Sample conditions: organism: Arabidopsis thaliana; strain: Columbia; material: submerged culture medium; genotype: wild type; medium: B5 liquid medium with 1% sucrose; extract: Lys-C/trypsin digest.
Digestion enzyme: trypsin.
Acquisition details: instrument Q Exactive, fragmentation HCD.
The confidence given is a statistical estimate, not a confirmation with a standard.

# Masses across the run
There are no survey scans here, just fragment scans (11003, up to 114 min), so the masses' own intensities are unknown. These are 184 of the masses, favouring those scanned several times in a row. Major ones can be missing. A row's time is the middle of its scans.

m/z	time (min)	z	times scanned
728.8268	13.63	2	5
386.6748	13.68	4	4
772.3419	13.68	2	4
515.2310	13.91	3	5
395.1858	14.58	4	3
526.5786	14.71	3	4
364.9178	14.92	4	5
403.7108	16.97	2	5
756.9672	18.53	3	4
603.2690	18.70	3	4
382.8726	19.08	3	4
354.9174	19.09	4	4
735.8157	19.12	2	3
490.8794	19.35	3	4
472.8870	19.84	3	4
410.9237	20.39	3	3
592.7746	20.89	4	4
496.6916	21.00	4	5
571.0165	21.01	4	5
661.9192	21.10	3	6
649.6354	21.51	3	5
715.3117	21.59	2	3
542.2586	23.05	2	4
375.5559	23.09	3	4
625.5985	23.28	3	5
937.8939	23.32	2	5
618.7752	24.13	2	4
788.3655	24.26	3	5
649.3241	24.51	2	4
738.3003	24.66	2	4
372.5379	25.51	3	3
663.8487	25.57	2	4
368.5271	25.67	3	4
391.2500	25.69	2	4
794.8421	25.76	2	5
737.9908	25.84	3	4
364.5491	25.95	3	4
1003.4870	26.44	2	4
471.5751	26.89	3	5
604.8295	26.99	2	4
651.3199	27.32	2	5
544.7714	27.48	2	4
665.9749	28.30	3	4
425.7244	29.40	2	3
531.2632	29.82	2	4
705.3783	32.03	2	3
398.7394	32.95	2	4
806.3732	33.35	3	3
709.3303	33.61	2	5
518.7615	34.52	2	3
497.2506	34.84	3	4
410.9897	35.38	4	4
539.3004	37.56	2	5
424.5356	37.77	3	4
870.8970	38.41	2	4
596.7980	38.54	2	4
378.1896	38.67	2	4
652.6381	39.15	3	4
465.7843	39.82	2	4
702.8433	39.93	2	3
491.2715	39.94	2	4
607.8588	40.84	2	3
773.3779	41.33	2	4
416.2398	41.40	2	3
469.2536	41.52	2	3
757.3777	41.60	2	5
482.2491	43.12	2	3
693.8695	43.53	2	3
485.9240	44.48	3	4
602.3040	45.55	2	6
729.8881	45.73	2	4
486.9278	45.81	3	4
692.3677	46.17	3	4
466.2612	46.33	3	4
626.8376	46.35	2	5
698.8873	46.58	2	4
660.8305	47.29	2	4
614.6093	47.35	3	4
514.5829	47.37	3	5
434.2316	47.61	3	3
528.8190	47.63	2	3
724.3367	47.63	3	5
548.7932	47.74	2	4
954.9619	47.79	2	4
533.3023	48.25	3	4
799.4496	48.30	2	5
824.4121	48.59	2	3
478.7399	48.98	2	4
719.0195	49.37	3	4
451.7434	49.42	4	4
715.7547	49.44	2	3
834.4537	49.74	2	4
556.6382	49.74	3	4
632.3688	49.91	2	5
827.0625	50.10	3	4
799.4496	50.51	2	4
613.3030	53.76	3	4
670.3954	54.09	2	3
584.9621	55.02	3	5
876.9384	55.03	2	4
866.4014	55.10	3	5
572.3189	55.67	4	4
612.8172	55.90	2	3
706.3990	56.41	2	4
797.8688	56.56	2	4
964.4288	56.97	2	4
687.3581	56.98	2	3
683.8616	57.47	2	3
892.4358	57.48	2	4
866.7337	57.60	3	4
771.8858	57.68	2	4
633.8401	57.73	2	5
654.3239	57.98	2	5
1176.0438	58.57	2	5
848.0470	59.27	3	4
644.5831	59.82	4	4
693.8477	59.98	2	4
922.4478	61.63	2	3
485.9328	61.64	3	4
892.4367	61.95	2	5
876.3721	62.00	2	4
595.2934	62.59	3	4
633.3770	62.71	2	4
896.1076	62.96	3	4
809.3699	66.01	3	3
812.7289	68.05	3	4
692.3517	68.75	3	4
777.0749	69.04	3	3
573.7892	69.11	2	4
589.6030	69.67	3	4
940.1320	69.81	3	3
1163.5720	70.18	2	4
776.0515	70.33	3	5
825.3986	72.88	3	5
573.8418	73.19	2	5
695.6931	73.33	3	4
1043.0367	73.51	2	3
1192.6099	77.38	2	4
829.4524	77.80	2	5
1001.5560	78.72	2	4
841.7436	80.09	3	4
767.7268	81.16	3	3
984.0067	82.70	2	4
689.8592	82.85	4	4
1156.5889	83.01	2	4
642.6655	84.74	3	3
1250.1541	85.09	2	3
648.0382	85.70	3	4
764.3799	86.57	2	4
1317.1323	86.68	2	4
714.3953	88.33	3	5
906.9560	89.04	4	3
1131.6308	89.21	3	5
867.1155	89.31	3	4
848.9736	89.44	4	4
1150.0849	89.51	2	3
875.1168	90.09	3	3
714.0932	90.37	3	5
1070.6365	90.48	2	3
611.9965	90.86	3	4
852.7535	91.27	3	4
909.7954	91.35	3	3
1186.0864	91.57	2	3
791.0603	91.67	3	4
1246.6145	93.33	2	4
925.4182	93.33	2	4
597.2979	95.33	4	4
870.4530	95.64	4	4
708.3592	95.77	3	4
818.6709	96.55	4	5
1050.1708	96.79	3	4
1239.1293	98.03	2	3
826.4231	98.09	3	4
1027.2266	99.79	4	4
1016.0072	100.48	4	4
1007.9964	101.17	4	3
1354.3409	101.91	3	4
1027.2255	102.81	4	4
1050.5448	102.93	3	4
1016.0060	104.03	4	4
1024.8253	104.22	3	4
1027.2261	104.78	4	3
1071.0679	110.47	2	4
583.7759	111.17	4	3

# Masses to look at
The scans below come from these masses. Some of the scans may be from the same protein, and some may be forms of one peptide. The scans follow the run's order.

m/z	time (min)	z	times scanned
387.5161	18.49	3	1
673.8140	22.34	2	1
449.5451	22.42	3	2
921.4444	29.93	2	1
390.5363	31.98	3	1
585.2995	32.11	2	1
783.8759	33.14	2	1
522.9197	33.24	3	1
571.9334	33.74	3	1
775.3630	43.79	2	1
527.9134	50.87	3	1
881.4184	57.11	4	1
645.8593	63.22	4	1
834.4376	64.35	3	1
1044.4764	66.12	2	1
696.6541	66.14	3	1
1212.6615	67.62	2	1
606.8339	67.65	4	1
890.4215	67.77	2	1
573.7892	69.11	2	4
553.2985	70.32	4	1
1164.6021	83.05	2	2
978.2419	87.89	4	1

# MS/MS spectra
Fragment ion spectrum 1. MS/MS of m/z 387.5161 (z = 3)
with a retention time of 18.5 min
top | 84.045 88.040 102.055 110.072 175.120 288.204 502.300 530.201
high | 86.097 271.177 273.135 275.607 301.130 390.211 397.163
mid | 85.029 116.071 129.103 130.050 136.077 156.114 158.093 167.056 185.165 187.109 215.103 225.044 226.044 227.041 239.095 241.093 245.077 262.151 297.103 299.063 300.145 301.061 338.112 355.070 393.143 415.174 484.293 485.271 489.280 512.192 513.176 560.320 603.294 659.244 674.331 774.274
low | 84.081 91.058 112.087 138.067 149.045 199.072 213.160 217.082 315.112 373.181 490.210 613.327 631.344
Best hit: HYNDEDVIR, 99%
Source protein: Annexin D1 (ANN1, Q9SYT0, Arabidopsis thaliana)
Fragment ions:
mz,ion
84.045,imm. E-H2O
86.097,imm. L/I
88.040,imm. D
102.055,imm. E
110.072,imm. H
112.087,imm. R-NH3
136.077,imm. Y
158.093,y1-NH3
175.120,y1
185.165,int(VI-CO)
187.109,int(DV-CO)
213.160,int(VI)
215.103,int(DV)
217.082,int(DE-CO)
245.077,int(DE)
271.177,y2-NH3
273.135,a2
288.204,y2
301.130,b2
393.143,int(YND)
397.163,b3-H2O
415.174,b3
484.293,y4-H2O
485.271,y4-NH3
502.300,y4
512.192,b4-H2O
513.176,b4-NH3
530.201,b4
613.327,y5-H2O
631.344,y5
659.244,b5
774.274,b6

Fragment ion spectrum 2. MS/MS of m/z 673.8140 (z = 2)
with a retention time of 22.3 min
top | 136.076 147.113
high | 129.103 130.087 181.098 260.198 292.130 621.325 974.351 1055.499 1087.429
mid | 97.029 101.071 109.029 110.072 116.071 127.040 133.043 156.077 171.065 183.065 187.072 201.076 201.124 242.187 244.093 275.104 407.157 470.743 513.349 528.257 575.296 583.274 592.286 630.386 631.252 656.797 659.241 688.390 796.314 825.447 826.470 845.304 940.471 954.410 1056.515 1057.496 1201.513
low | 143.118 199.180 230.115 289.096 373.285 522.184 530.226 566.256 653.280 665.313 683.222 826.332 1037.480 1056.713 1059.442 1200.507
Best hit: YQDDHGEEILK, 99%
Source protein: Annexin D1 (ANN1, Q9SYT0, Arabidopsis thaliana)
Fragment ions:
mz,ion
101.071,imm. Q
110.072,imm. H
129.103,y1-H2O
130.087,y1-NH3
136.076,imm. Y
147.113,y1
187.072,int(GE)
242.187,y2-H2O
244.093,int(QD)
260.198,y2
275.104,b2-NH3
292.130,b2
373.285,y3
407.157,b3
470.743,y8++
522.184,b4
528.257,y9++
583.274,y10-H2O++
592.286,y10++
631.252,a5
659.241,b5
665.313,parent-NH3++
688.390,y6
825.447,y7
845.304,b7
940.471,y8
974.351,b8
1037.480,y9-H2O
1055.499,y9
1059.442,a9
1087.429,b9
1200.507,b10

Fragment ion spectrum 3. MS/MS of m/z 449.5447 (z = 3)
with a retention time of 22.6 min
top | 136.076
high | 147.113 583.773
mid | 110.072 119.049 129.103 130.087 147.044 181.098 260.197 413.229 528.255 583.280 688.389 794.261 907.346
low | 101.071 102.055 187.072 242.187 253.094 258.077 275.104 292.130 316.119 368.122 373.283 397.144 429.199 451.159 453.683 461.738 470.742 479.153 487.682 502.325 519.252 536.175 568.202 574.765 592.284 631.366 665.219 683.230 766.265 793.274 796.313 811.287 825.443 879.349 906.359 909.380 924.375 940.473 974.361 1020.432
Same neutral mass as scan 2, at another charge and at about the same time. Recurring here: scan 2's y2, y3, y6, y7, y8, y8++, y9++ and y10++.
Best hit: YQDDHGEEILK, 99%
Source protein: Annexin D1 (ANN1, Q9SYT0, Arabidopsis thaliana)
Fragment ions:
mz,ion
101.071,imm. Q
102.055,imm. E
110.072,imm. H
129.103,y1-H2O
130.087,y1-NH3
136.076,imm. Y
147.113,y1
187.072,int(GE)
242.187,y2-H2O
253.094,int(DH)
260.197,y2
275.104,b2-NH3
292.130,b2
368.122,int(DDH)
373.283,y3
413.229,y7++
429.199,int(GEEI)
461.738,y8-H2O++
470.742,y8++
487.682,b8++
502.325,y4
519.252,y9-H2O++
528.255,y9++
583.280,y10-H2O++
583.773,y10-NH3++
592.284,y10++
631.366,y5
688.389,y6
825.443,y7
940.473,y8

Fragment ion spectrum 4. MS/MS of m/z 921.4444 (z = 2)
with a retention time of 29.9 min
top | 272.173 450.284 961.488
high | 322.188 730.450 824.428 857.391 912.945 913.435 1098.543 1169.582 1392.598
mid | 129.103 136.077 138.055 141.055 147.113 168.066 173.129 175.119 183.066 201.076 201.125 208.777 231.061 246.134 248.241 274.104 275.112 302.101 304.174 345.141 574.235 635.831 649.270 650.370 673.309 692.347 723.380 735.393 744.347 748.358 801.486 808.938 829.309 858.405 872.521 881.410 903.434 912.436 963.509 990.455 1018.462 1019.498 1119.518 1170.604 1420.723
Best hit: SLEEDVAHHTTGDFRK, 99%
Source protein: Annexin D1 (ANN1, Q9SYT0, Arabidopsis thaliana)
Fragment ions:
mz,ion
129.103,y1-H2O
147.113,y1
173.129,a2
201.125,b2
274.104,int(TGD)
450.284,y3
574.235,b5
673.309,b6
692.347,y12++
723.380,y6
744.347,b7
748.358,y13-NH3++
824.428,y7
881.410,b8
912.436,parent-H2O++
912.945,parent-NH3++
961.488,y8
1018.462,b9
1098.543,y9
1119.518,b10
1169.582,y10
1392.598,b13

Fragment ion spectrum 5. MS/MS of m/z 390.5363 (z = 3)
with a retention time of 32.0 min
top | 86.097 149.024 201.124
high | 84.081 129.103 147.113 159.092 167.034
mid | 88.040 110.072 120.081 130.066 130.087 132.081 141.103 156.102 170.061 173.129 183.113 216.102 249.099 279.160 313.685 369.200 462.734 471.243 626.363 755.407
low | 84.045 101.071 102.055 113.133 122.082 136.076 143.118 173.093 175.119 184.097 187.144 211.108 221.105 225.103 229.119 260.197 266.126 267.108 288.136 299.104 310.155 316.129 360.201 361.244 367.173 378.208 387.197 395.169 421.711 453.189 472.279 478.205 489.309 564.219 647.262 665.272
Best hit: DLWEHQTLK, 99%
Source protein: Alpha-galactosidase 1 (AGAL1, Q9FT97, Arabidopsis thaliana)
Fragment ions:
mz,ion
84.045,imm. E-H2O
84.081,imm. K-NH3
86.097,imm. L/I
88.040,a1
101.071,imm. Q
102.055,imm. E
110.072,imm. H
129.103,y1-H2O
130.087,y1-NH3
147.113,y1
159.092,imm. W
201.124,a2
211.108,b2-H2O
229.119,b2
249.099,int(EH-H2O)
260.197,y2
266.126,int(HQ)
267.108,int(EH)
288.136,int(WE-CO)
313.685,y5++
316.129,int(WE)
361.244,y3
367.173,int(HQT)
369.200,y6-H2O++
378.208,y6++
395.169,int(EHQ)
453.189,int(WEH)
462.734,y7-NH3++
471.243,y7++
472.279,y4-NH3
489.309,y4
626.363,y5
755.407,y6

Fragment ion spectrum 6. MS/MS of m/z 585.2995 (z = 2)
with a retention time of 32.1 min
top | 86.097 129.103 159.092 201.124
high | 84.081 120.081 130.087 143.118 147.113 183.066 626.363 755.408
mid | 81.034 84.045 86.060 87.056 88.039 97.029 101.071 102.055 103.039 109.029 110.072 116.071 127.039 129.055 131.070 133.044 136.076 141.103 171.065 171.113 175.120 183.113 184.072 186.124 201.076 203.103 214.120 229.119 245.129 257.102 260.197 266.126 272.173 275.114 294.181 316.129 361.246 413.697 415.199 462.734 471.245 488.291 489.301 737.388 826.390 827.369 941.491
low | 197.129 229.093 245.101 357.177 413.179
Same neutral mass as scan 5, at another charge and at about the same time. Recurring here: scan 5's b2, y1, y2, y3, y4, y5, y6 and y7++.
Best hit: DLWEHQTLK, 99%
Source protein: Alpha-galactosidase 1 (AGAL1, Q9FT97, Arabidopsis thaliana)
Fragment ions:
mz,ion
84.045,imm. E-H2O
84.081,imm. K-NH3
86.097,imm. L/I
88.039,a1
101.071,imm. Q
102.055,imm. E
110.072,imm. H
129.103,y1-H2O
130.087,y1-NH3
147.113,y1
159.092,imm. W
201.124,a2
229.119,b2
260.197,y2
266.126,int(HQ)
316.129,int(WE)
361.246,y3
415.199,b3
462.734,y7-NH3++
471.245,y7++
489.301,y4
626.363,y5
755.408,y6
941.491,y7

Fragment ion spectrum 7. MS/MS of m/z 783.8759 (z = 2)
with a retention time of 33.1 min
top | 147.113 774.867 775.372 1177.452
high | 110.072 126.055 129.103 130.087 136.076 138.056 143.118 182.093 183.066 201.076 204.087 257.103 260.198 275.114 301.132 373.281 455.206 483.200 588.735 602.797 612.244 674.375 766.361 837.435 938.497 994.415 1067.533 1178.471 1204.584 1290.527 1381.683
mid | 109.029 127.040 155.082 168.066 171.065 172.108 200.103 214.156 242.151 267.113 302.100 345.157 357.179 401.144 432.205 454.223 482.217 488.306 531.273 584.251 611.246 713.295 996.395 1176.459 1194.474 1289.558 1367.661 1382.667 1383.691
Best hit: QAYHETYGEDLLK, 99%
Source protein: Annexin D1 (ANN1, Q9SYT0, Arabidopsis thaliana)
Fragment ions:
mz,ion
110.072,imm. H
129.103,y1-H2O
130.087,y1-NH3
136.076,imm. Y
147.113,y1
172.108,a2
182.093,b2-H2O
200.103,b2
260.198,y2
301.132,int(YH)
302.100,int(GED)
345.157,b3-H2O
373.281,y3
482.217,b4-H2O
483.200,b4-NH3
488.306,y4
588.735,b10-H2O++
602.797,y10++
612.244,b5-NH3
674.375,y6
713.295,b6-NH3
774.867,parent-H2O++
775.372,parent-NH3++
837.435,y7
938.497,y8
1067.533,y9
1176.459,b10-H2O
1177.452,b10-NH3
1194.474,b10
1204.584,y10
1289.558,b11-H2O
1290.527,b11-NH3
1367.661,y11

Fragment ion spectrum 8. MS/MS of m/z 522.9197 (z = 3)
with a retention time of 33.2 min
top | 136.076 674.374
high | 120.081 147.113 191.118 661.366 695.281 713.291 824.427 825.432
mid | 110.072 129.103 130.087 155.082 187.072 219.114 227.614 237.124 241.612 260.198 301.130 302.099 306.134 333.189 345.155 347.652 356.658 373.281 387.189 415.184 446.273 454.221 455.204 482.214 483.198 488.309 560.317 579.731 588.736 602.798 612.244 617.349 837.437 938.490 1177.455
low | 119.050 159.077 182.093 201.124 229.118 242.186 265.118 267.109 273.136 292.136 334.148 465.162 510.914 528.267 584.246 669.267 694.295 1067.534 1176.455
The same neutral mass as scan 7, in a different charge state and at about the same time. The peaks in common include scan 7's y2, y3, y4, y6, y7, y8, y9 and y10++.
Best hit: QAYHETYGEDLLK, 99%
Source protein: Annexin D1 (ANN1, Q9SYT0, Arabidopsis thaliana)
Fragment ions:
mz,ion
110.072,imm. H
129.103,y1-H2O
130.087,y1-NH3
136.076,imm. Y
147.113,y1
159.077,int(GE-CO)
182.093,b2-H2O
187.072,int(GE)
201.124,int(DL-CO)
229.118,int(DL)
237.124,int(TY-CO)
241.612,b4-H2O++
242.186,y2-H2O
260.198,y2
265.118,int(TY)
267.109,int(HE)
273.136,int(YH-CO)
301.130,int(YH)
302.099,int(GED)
306.134,b5-H2O++
345.155,b3-H2O
356.658,b6-H2O++
373.281,y3
415.184,int(GEDL)
465.162,int(YGED)
482.214,b4-H2O
483.198,b4-NH3
488.309,y4
588.736,b10-H2O++
602.798,y10++
612.244,b5-NH3
617.349,y5
674.374,y6
713.291,b6-NH3
837.437,y7
938.490,y8
1067.534,y9
1176.455,b10-H2O
1177.455,b10-NH3
Looks chimeric with: AFYTNLASR/2 at m/z 521.77, with b2 219.114, y3 333.189, y4 446.273, y5 560.317, y6 661.366, y7 824.427

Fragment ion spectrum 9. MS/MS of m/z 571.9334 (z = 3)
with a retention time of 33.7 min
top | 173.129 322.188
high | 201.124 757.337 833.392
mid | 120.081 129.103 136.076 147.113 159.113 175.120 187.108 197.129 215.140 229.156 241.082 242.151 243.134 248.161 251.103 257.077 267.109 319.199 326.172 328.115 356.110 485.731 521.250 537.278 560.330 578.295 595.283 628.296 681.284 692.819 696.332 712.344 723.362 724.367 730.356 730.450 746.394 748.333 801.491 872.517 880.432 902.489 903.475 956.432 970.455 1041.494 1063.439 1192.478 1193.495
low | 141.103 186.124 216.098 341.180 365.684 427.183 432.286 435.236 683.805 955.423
Compared with scan 4, this peptide measures about 128.10 Da lighter. The peaks in common include that scan's b2. Moved by the same mass: scan 4's y3 to 322.188 (y2 here), y6 to 595.283 (y5 here), y7 to 696.332 (y6 here), y8 to 833.392 (y7 here), y9 to 970.455 (y8 here).
Best hit: SLEEDVAHHTTGDFR, 99%
Source protein: Annexin D1 (ANN1, Q9SYT0, Arabidopsis thaliana)
Fragment ions:
mz,ion
120.081,imm. F
173.129,a2
175.120,y1
201.124,b2
215.140,int(LE-CO)
243.134,int(LE)
322.188,y2
485.731,y8++
521.250,y9++
595.283,y5
628.296,y11++
683.805,y12-H2O++
692.819,y12++
696.332,y6
748.333,y13-H2O++
757.337,y13++
833.392,y7
970.455,y8
1041.494,y9

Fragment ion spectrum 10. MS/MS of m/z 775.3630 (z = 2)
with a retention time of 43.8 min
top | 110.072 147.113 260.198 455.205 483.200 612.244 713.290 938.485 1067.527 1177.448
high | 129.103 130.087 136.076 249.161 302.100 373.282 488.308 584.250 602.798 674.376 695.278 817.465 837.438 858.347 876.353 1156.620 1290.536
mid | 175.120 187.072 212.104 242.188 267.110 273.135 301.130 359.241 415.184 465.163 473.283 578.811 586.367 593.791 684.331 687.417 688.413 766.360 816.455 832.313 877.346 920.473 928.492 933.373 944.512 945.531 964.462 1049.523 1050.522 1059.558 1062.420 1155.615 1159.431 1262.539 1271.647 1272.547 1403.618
Compared with scan 7, this peptide measures about 17.03 Da lighter. Shared peaks include scan 7's y2, y3, y4, y6, y7, y8, y9 and y10++. Shifted by that mass: that scan's b10 to 1177.448.
Best hit: (-17.03)-QAYHETYGEDLLK, 99%
Source protein: Annexin D1 (ANN1, Q9SYT0, Arabidopsis thaliana)
Fragment ions:
mz,ion
110.072,imm. H
129.103,y1-H2O
130.087,y1-NH3
136.076,imm. Y
147.113,y1
187.072,int(GE)
242.188,y2-H2O
260.198,y2
267.110,int(HE)
273.135,int(YH-CO)
301.130,int(YH)
302.100,int(GED)
373.282,y3
415.184,int(GEDL)
455.205,a4
465.163,int(YGED)
483.200,b4
488.308,y4
584.250,a5
593.791,y10-H2O++
602.798,y10++
612.244,b5
674.376,y6
684.331,y11++
695.278,b6-H2O
713.290,b6
766.360,parent-H2O++
837.438,y7
858.347,b7-H2O
876.353,b7
920.473,y8-H2O
933.373,b8
938.485,y8
1049.523,y9-H2O
1050.522,y9-H2O iso1
1062.420,b9
1067.527,y9
1159.431,b10-H2O
1177.448,b10
1262.539,a11
1290.536,b11
1403.618,b12
Looks chimeric with: LYDPNQETLNALR/2 at m/z 773.90, with y1 175.120, y3 359.241, y4 473.283, y5 586.367, y6 687.417, y7 816.455, y10 1155.615

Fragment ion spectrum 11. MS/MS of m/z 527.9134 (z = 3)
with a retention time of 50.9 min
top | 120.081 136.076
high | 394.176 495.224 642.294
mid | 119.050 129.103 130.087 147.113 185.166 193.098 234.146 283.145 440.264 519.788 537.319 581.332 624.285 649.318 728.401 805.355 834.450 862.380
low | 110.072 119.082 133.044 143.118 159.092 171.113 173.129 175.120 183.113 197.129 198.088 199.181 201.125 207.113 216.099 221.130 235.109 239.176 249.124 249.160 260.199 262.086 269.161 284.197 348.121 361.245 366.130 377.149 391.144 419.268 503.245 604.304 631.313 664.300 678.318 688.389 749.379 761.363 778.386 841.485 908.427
Best hit: LGIYSDAGYFTC(+57.02)SK, 99%
Source protein: Alpha-galactosidase 1 (AGAL1, Q9FT97, Arabidopsis thaliana)
Fragment ions:
mz,ion
120.081,imm. F
129.103,y1-H2O
130.087,y1-NH3
133.044,imm. C(cam)
136.076,imm. Y
143.118,a2
147.113,y1
171.113,b2
221.130,int(FT-CO)
234.146,y2
249.124,int(FT)
262.086,int(TC(+57.02))
284.197,b3
348.121,int(YSD-H2O)
366.130,int(YSD)
377.149,y3-NH3
394.176,y3
495.224,y4
624.285,y5-H2O
631.313,b6-H2O
642.294,y5
649.318,b6
805.355,y6
862.380,y7
Looks chimeric with: QSLFGYTLK/2 at m/z 528.79, with b2 216.099, y2 260.199, y3 361.245, y5 581.332, y6 728.401, y7 841.485

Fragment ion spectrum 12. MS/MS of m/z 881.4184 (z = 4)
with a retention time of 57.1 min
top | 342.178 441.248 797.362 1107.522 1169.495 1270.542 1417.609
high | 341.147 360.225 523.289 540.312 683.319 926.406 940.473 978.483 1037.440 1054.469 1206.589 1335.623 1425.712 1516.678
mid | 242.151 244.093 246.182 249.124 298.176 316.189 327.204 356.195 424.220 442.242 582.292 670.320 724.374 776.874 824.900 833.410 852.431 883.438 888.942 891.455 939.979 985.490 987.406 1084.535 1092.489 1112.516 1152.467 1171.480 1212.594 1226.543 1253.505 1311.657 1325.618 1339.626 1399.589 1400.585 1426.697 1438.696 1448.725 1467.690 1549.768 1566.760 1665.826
Best hit: NVQVVDGSNELRNPENLQVFTDQENC(+57.02)YNVK, 99%
Source protein: AT2G44210 protein (At2g44210, B9DGK6, Arabidopsis thaliana)
Fragment ions:
mz,ion
242.151,int(LQ)
244.093,int(NE)
246.182,y2
249.124,int(FT)
327.204,int(VQV)
341.147,int(NPE)
342.178,b3
356.195,int(NLQ)
360.225,y3
424.220,b4-NH3
441.248,b4
523.289,y4
540.312,b5
582.292,int(PENLQ)
683.319,y5
797.362,y6
883.438,b16++
926.406,y7
939.979,b17++
940.473,b17++ iso1
1037.440,y8-NH3
1054.469,y8
1152.467,y9-NH3
1169.495,y9
1253.505,y10-NH3
1270.542,y10
1311.657,b12
1399.589,y11-H2O
1400.585,y11-NH3
1417.609,y11
1425.712,b13
1516.678,y12

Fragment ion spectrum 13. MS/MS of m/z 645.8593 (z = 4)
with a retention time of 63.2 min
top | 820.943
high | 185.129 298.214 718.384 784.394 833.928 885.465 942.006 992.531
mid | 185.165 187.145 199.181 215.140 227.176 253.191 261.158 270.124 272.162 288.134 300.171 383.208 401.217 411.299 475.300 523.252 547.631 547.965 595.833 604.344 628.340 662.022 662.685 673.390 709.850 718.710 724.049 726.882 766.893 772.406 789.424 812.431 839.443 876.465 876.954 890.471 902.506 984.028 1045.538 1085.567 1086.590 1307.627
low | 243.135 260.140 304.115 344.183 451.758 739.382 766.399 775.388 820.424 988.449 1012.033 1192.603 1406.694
Best hit: AILLWTLEPGERDALLANEATKR, 99%
Source protein: Annexin D1 (ANN1, Q9SYT0, Arabidopsis thaliana)
Fragment ions:
mz,ion
185.129,b2
187.145,int(TL-CO)
199.181,int(IL-CO)
215.140,int(TL)
227.176,int(IL)
243.135,int(LE)
260.140,int(WT-CO)
270.124,int(WT-H2O)
288.134,int(WT)
298.214,b3
300.171,int(LW)
344.183,int(TLE)
383.208,int(LWT-H2O)
401.217,int(LWT)
411.299,b4
451.758,y8++
475.300,y4
547.631,y15+++
547.965,y15+++ iso1
604.344,y5
628.340,y17+++
662.022,y18+++
718.384,y6
724.049,y19+++
789.424,y7
812.431,y15-NH3++
820.943,y15++
876.465,y16-H2O++
876.954,y16-NH3++
885.465,y16++
902.506,y8
942.006,y17++
992.531,y18++
1085.567,y19++

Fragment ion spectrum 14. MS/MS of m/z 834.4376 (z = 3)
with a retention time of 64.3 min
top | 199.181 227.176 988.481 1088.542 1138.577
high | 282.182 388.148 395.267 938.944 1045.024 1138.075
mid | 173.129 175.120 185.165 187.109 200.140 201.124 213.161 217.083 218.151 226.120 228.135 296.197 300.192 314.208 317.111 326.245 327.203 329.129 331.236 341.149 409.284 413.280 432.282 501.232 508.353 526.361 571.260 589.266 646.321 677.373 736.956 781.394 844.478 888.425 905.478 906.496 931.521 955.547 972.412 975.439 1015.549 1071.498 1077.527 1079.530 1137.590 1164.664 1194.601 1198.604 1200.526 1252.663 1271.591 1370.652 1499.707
Best hit: LLVSLVTSYRYEGDEVNMTLAK, 99%
Source protein: Annexin D1 (ANN1, Q9SYT0, Arabidopsis thaliana)
Fragment ions:
mz,ion
185.165,int(LV-CO)
187.109,int(VS)
199.181,a2
200.140,y2-H2O
201.124,y2-NH3
213.161,int(LV)
218.151,y2
227.176,b2
282.182,int(LVS-H2O)
300.192,int(LVS)
314.208,y3-NH3
326.245,b3
331.236,y3
395.267,b4-H2O
413.280,b4
432.282,y4
508.353,b5-H2O
526.361,b5
677.373,y6
888.425,y15++
905.478,y8
938.944,y16++
988.481,y17++
1045.024,y18++
1077.527,y10
1079.530,y19-H2O++
1088.542,y19++
1138.075,y20++
1138.577,y20++ iso1
1194.601,y21++

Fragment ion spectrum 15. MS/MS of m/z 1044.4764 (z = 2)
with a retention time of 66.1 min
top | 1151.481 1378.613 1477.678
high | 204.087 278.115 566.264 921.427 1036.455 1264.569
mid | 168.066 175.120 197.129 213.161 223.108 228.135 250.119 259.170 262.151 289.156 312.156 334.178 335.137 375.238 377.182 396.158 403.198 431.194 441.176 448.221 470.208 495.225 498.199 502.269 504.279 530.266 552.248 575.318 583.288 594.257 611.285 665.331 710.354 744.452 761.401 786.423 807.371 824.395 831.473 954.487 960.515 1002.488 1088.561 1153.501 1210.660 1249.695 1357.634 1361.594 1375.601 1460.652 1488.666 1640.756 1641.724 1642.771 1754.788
Best hit: LGYNYVNIDDC(+57.02)WAEISR, 99%
Source protein: Alpha-galactosidase 1 (AGAL1, Q9FT97, Arabidopsis thaliana)
Fragment ions:
mz,ion
175.120,y1
228.135,int(NI)
250.119,int(YN-CO)
262.151,y2
278.115,int(YN)
334.178,b3
335.137,int(GYN)
375.238,y3
377.182,int(NYV)
431.194,b4-NH3
441.176,int(YNY)
448.221,b4
498.199,int(GYNY)
504.279,y4
575.318,y5
583.288,a5
594.257,b5-NH3
611.285,b5
710.354,b6
761.401,y6
807.371,b7-NH3
824.395,b7
921.427,y7
1036.455,y8
1151.481,y9
1264.569,y10
1361.594,y11-NH3
1378.613,y11
1460.652,y12-NH3
1477.678,y12
1640.756,y13
1754.788,y14

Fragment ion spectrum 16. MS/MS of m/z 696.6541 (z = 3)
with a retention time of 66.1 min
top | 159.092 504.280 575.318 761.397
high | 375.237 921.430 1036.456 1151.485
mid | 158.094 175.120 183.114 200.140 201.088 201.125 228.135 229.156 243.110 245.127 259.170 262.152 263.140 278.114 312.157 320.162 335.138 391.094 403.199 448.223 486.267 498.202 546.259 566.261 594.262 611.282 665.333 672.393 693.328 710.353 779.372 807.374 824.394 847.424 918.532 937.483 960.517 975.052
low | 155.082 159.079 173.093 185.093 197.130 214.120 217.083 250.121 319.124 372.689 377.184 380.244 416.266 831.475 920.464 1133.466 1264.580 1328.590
Same neutral mass as scan 15, in a different charge state and at about the same time. Shared peaks include that scan's y2, y3, y4, y5, y6, y7, y8 and y9.
Best hit: LGYNYVNIDDC(+57.02)WAEISR, 99%
Source protein: Alpha-galactosidase 1 (AGAL1, Q9FT97, Arabidopsis thaliana)
Fragment ions:
mz,ion
158.094,y1-NH3
159.092,imm. W
173.093,int(AE-CO)
175.120,y1
183.114,int(IS-H2O)
200.140,int(NI-CO)
201.088,int(AE)
201.125,int(IS)
214.120,int(VN)
228.135,int(NI)
245.127,y2-NH3
250.121,int(YN-CO)
262.152,y2
263.140,int(YV)
278.114,int(YN)
335.138,int(GYN)
372.689,y6-NH3++
375.237,y3
377.184,int(NYV)
391.094,int(DDC(+57.02))
448.223,b4
486.267,y4-H2O
498.202,int(GYNY)
504.280,y4
575.318,y5
594.262,b5-NH3
611.282,b5
693.328,b6-NH3
710.353,b6
761.397,y6
807.374,b7-NH3
824.394,b7
921.430,y7
937.483,b8
1036.456,y8
1133.466,y9-H2O
1151.485,y9

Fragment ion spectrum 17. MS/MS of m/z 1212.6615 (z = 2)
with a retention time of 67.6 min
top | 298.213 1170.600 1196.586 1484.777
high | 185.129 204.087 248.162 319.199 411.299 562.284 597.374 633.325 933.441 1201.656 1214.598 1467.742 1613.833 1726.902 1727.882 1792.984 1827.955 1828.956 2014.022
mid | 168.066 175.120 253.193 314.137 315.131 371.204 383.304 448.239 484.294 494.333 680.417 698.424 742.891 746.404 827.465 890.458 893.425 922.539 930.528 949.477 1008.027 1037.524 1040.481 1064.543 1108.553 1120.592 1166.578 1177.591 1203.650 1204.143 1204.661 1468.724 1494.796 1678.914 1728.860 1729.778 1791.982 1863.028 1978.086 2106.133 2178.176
Against scan 13, the neutral mass is about 156.10 Da lighter. The peaks in common include that scan's b2, b3 and b4. Shifted by that mass: scan 13's y4 to 319.199 (y3 here), y5 to 448.239 (y4 here), y6 to 562.284 (y5 here), y7 to 633.325 (y6 here), y8 to 746.404 (y7 here).
Best hit: AILLWTLEPGERDALLANEATK, 99%
Source protein: Annexin D1 (ANN1, Q9SYT0, Arabidopsis thaliana)
Fragment ions:
mz,ion
185.129,b2
248.162,y2
298.213,b3
315.131,int(ANE)
319.199,y3
383.304,a4
411.299,b4
448.239,y4
562.284,y5
597.374,b5
633.325,y6
680.417,b6-H2O
698.424,b6
742.891,y14++
746.404,y7
922.539,b8-H2O
930.528,y9
1120.592,y20++
1201.656,y11
1203.650,parent-H2O++
1204.143,parent-NH3++
1467.742,y14-NH3
1484.777,y14
1494.796,b13
1613.833,y15
1678.914,b15
1726.902,y16
1791.982,b16
1827.955,y17
1828.956,y17 iso1
1863.028,b17
2014.022,y18
2106.133,b19

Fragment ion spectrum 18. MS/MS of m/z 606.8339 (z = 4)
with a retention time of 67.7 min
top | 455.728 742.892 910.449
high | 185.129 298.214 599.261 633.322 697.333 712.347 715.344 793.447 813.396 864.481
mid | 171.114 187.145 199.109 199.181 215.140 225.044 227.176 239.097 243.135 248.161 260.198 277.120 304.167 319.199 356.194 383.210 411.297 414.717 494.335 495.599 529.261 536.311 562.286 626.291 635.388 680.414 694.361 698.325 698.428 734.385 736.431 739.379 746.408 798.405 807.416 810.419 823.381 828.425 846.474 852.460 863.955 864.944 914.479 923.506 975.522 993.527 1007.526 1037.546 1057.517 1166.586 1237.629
Same neutral mass as scan 17, at another charge and at about the same time. Recurring here: scan 17's b4, b6, y2, y3, y5, y6, y7 and y14++.
Best hit: AILLWTLEPGERDALLANEATK, 99%
Source protein: Annexin D1 (ANN1, Q9SYT0, Arabidopsis thaliana)
Fragment ions:
mz,ion
185.129,b2
248.161,y2
298.214,b3
319.199,y3
411.297,b4
495.599,y14+++
562.286,y5
626.291,int(PGERDA)
633.322,y6
680.414,b6-H2O
694.361,y13++
698.428,b6
734.385,y14-NH3++
742.892,y14++
746.408,y7
798.405,y15-H2O++
807.416,y15++
863.955,y16++
914.479,y17++
923.506,b17-NH3++
1007.526,y18++
Looks chimeric with: QTSPPFGLEAGTVFELK/3 at m/z 607.65, with y2 260.198, y4 536.311, b7 715.344, y6 736.431, y7 793.447, b8 828.425, y8 864.481, y9 993.527

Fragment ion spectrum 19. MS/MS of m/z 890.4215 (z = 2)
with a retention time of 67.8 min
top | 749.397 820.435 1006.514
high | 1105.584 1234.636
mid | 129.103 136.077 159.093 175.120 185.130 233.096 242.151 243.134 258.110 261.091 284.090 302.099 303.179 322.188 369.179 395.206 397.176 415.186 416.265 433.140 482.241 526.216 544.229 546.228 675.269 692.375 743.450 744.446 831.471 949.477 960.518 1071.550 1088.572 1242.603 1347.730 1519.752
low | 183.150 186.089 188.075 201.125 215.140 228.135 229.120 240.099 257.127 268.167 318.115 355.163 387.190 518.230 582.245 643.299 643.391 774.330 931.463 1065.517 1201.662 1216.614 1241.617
Best hit: MEGDLEVWAGPLSGYR, 85% or MEGDIEVWAGPLSGYR, 10%
Source protein: Alpha-galactosidase 1 (AGAL1, Q9FT97, Arabidopsis thaliana)
Fragment ions (first sequence):
mz,ion
136.077,imm. Y
159.093,imm. W
175.120,y1
201.125,int(LS)
215.140,int(LE-CO)
229.120,int(DL)
233.096,a2
243.134,int(LE)
261.091,b2
268.167,int(GPL)
284.090,int(EGD-H2O)
302.099,int(EGD)
318.115,b3
395.206,y3
415.186,int(EGDL)
433.140,b4
482.241,y4
518.230,a5
546.228,b5
675.269,b6
692.375,y6
749.397,y7
774.330,b7
820.435,y8
1006.514,y9
1105.584,y10
1216.614,y11-H2O
1234.636,y11
1519.752,y14

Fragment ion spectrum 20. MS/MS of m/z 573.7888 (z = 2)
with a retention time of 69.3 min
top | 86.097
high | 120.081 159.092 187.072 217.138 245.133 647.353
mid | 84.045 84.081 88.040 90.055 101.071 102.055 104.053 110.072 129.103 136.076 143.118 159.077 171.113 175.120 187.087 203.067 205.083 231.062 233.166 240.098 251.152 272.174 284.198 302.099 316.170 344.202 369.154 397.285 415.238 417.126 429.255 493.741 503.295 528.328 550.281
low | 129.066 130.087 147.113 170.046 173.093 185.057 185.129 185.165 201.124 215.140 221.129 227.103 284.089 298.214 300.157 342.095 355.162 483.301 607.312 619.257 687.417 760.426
Best hit: MLVALLGEDDA, 99%
Source protein: Annexin D1 (ANN1, Q9SYT0, Arabidopsis thaliana)
Fragment ions:
mz,ion
84.045,imm. E-H2O
86.097,imm. L/I
88.040,imm. D
90.055,y1
102.055,imm. E
104.053,imm. M
187.072,y2-H2O
205.083,y2
217.138,a2
245.133,b2
284.198,int(LVA)
298.214,int(ALL)
300.157,int(LGE)
302.099,y3-H2O
344.202,b3
397.285,int(LVAL)
415.238,b4
417.126,int(GEDD)
528.328,b5
619.257,y6

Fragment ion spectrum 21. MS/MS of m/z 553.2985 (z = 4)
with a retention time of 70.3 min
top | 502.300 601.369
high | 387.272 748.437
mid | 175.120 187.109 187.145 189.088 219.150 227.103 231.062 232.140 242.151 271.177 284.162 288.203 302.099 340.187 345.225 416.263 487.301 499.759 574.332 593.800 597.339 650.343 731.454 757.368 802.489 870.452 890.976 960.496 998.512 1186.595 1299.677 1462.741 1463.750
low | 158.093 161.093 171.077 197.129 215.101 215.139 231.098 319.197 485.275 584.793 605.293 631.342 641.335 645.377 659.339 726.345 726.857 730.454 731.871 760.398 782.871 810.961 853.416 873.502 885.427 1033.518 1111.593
Best hit: STIQC(+57.02)LTRPELYFVDVLR, 99%
Source protein: Annexin D1 (ANN1, Q9SYT0, Arabidopsis thaliana)
Fragment ions:
mz,ion
158.093,y1-NH3
161.093,a2
171.077,b2-H2O
175.120,y1
187.145,int(TI-CO)
189.088,b2
197.129,int(TI-H2O)
215.139,int(TI)
227.103,int(PE)
242.151,int(IQ)
271.177,y2-NH3
284.162,b3-H2O
288.203,y2
340.187,int(PEL)
387.272,y3
485.275,y4-NH3
502.300,y4
584.793,b10-H2O++
593.800,b10++
601.369,y5
641.335,b11-H2O++
650.343,b11++
731.871,b12++
748.437,y6
810.961,y13++
890.976,y14++
960.496,b8
1186.595,b10
1299.677,b11
1462.741,b12
1463.750,b12 iso1

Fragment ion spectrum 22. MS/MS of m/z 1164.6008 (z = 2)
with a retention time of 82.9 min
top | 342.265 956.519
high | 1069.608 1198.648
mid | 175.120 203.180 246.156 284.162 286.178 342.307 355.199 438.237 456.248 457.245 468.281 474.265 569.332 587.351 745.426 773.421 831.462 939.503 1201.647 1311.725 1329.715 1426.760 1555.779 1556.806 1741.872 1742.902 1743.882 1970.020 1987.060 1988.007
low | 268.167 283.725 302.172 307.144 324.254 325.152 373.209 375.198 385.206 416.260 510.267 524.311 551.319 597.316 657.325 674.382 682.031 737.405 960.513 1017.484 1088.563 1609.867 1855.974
Best hit: TSITALWEDIEIPANSIVEAR, 90%
Source protein: Alpha-galactosidase 1 (AGAL1, Q9FT97, Arabidopsis thaliana)
Fragment ions:
mz,ion
175.120,y1
246.156,y2
268.167,int(ITA-H2O)
284.162,b3-H2O
286.178,int(ITA)
302.172,b3
373.209,int(SITA)
375.198,y3
385.206,b4-H2O
456.248,b5-H2O
457.245,y4-NH3
474.265,b5
569.332,b6-H2O
587.351,b6
674.382,y6
745.426,a7
773.421,b7
939.503,y9-NH3
956.519,y9
1017.484,b9
1069.608,y10
1198.648,y11
1311.725,y12
1426.760,y13
1555.779,y14
1741.872,b16

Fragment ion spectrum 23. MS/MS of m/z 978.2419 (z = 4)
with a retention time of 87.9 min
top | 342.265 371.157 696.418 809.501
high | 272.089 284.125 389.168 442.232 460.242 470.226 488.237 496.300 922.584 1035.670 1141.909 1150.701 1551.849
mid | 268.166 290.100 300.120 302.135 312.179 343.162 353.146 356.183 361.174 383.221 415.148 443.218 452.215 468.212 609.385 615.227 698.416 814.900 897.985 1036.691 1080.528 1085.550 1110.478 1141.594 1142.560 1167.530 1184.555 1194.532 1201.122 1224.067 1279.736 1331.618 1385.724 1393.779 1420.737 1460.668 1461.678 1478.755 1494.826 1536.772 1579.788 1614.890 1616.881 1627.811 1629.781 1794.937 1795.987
Best hit: VSDSVPAPSDDAEQLRTAFEGWGTNEDLIISILAHR, 90%
Source protein: Annexin D1 (ANN1, Q9SYT0, Arabidopsis thaliana)
Fragment ions:
mz,ion
268.166,int(VPA)
272.089,int(SDS-H2O)
284.125,b3-H2O
290.100,int(SDS)
300.120,int(PSD)
302.135,b3
312.179,y2
361.174,a4
371.157,b4-H2O
383.221,y3
389.168,b4
415.148,int(PSDD)
442.232,int(AEQL)
460.242,a5
468.212,int(PAPSD)
470.226,b5-H2O
488.237,b5
496.300,y4
609.385,y5
615.227,int(PSDDAE)
696.418,y6
809.501,y7
897.985,y16++
922.584,y8
1035.670,y9
1085.550,y29+++
1150.701,y10
1279.736,y11
1393.779,y12
1420.737,y25++
1494.826,y13
1551.849,y14
1627.811,y29++
1794.937,y16

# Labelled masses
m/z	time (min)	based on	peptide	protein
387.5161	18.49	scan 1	HYNDEDVIR	ANN1
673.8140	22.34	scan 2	YQDDHGEEILK	ANN1
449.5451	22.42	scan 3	YQDDHGEEILK	ANN1
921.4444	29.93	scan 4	SLEEDVAHHTTGDFRK	ANN1
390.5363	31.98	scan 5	DLWEHQTLK	AGAL1
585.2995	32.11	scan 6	DLWEHQTLK	AGAL1
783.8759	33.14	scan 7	QAYHETYGEDLLK	ANN1
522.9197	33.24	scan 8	QAYHETYGEDLLK	ANN1
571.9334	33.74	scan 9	SLEEDVAHHTTGDFR	ANN1
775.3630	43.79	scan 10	(-17.03)-QAYHETYGEDLLK	ANN1
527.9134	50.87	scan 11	LGIYSDAGYFTC(+57.02)SK	AGAL1
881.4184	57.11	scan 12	NVQVVDGSNELRNPENLQVFTDQENC(+57.02)YNVK	AT2G44210 protein (B9DGK6)
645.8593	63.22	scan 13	AILLWTLEPGERDALLANEATKR	ANN1
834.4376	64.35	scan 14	LLVSLVTSYRYEGDEVNMTLAK	ANN1
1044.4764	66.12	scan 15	LGYNYVNIDDC(+57.02)WAEISR	AGAL1
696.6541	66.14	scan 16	LGYNYVNIDDC(+57.02)WAEISR	AGAL1
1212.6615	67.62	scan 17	AILLWTLEPGERDALLANEATK	ANN1
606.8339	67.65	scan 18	AILLWTLEPGERDALLANEATK	ANN1
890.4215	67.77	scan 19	MEGDLEVWAGPLSGYR	AGAL1
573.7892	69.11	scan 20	MLVALLGEDDA	ANN1
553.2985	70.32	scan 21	STIQC(+57.02)LTRPELYFVDVLR	ANN1
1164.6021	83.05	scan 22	TSITALWEDIEIPANSIVEAR	AGAL1
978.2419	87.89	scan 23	VSDSVPAPSDDAEQLRTAFEGWGTNEDLIISILAHR	ANN1

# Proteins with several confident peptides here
- Scans 1, 2, 3, 4, 7, 8, 9, 10, 13, 14, 17, 18, 20, 21 and 23: 11 peptides of Annexin D1 (ANN1, Q9SYT0, Arabidopsis thaliana). These scans cover residues 6-41, 51-63, 76-98, 132-169, 183-191, 208-218, 235-252 and 307-317 of its 317 residues.
- Scans 5, 6, 11, 15, 16, 19 and 22: 5 peptides of Alpha-galactosidase 1 (AGAL1, Q9FT97, Arabidopsis thaliana). These scans cover residues 88-104, 135-148, 328-343 and 356-385 of its 410 residues.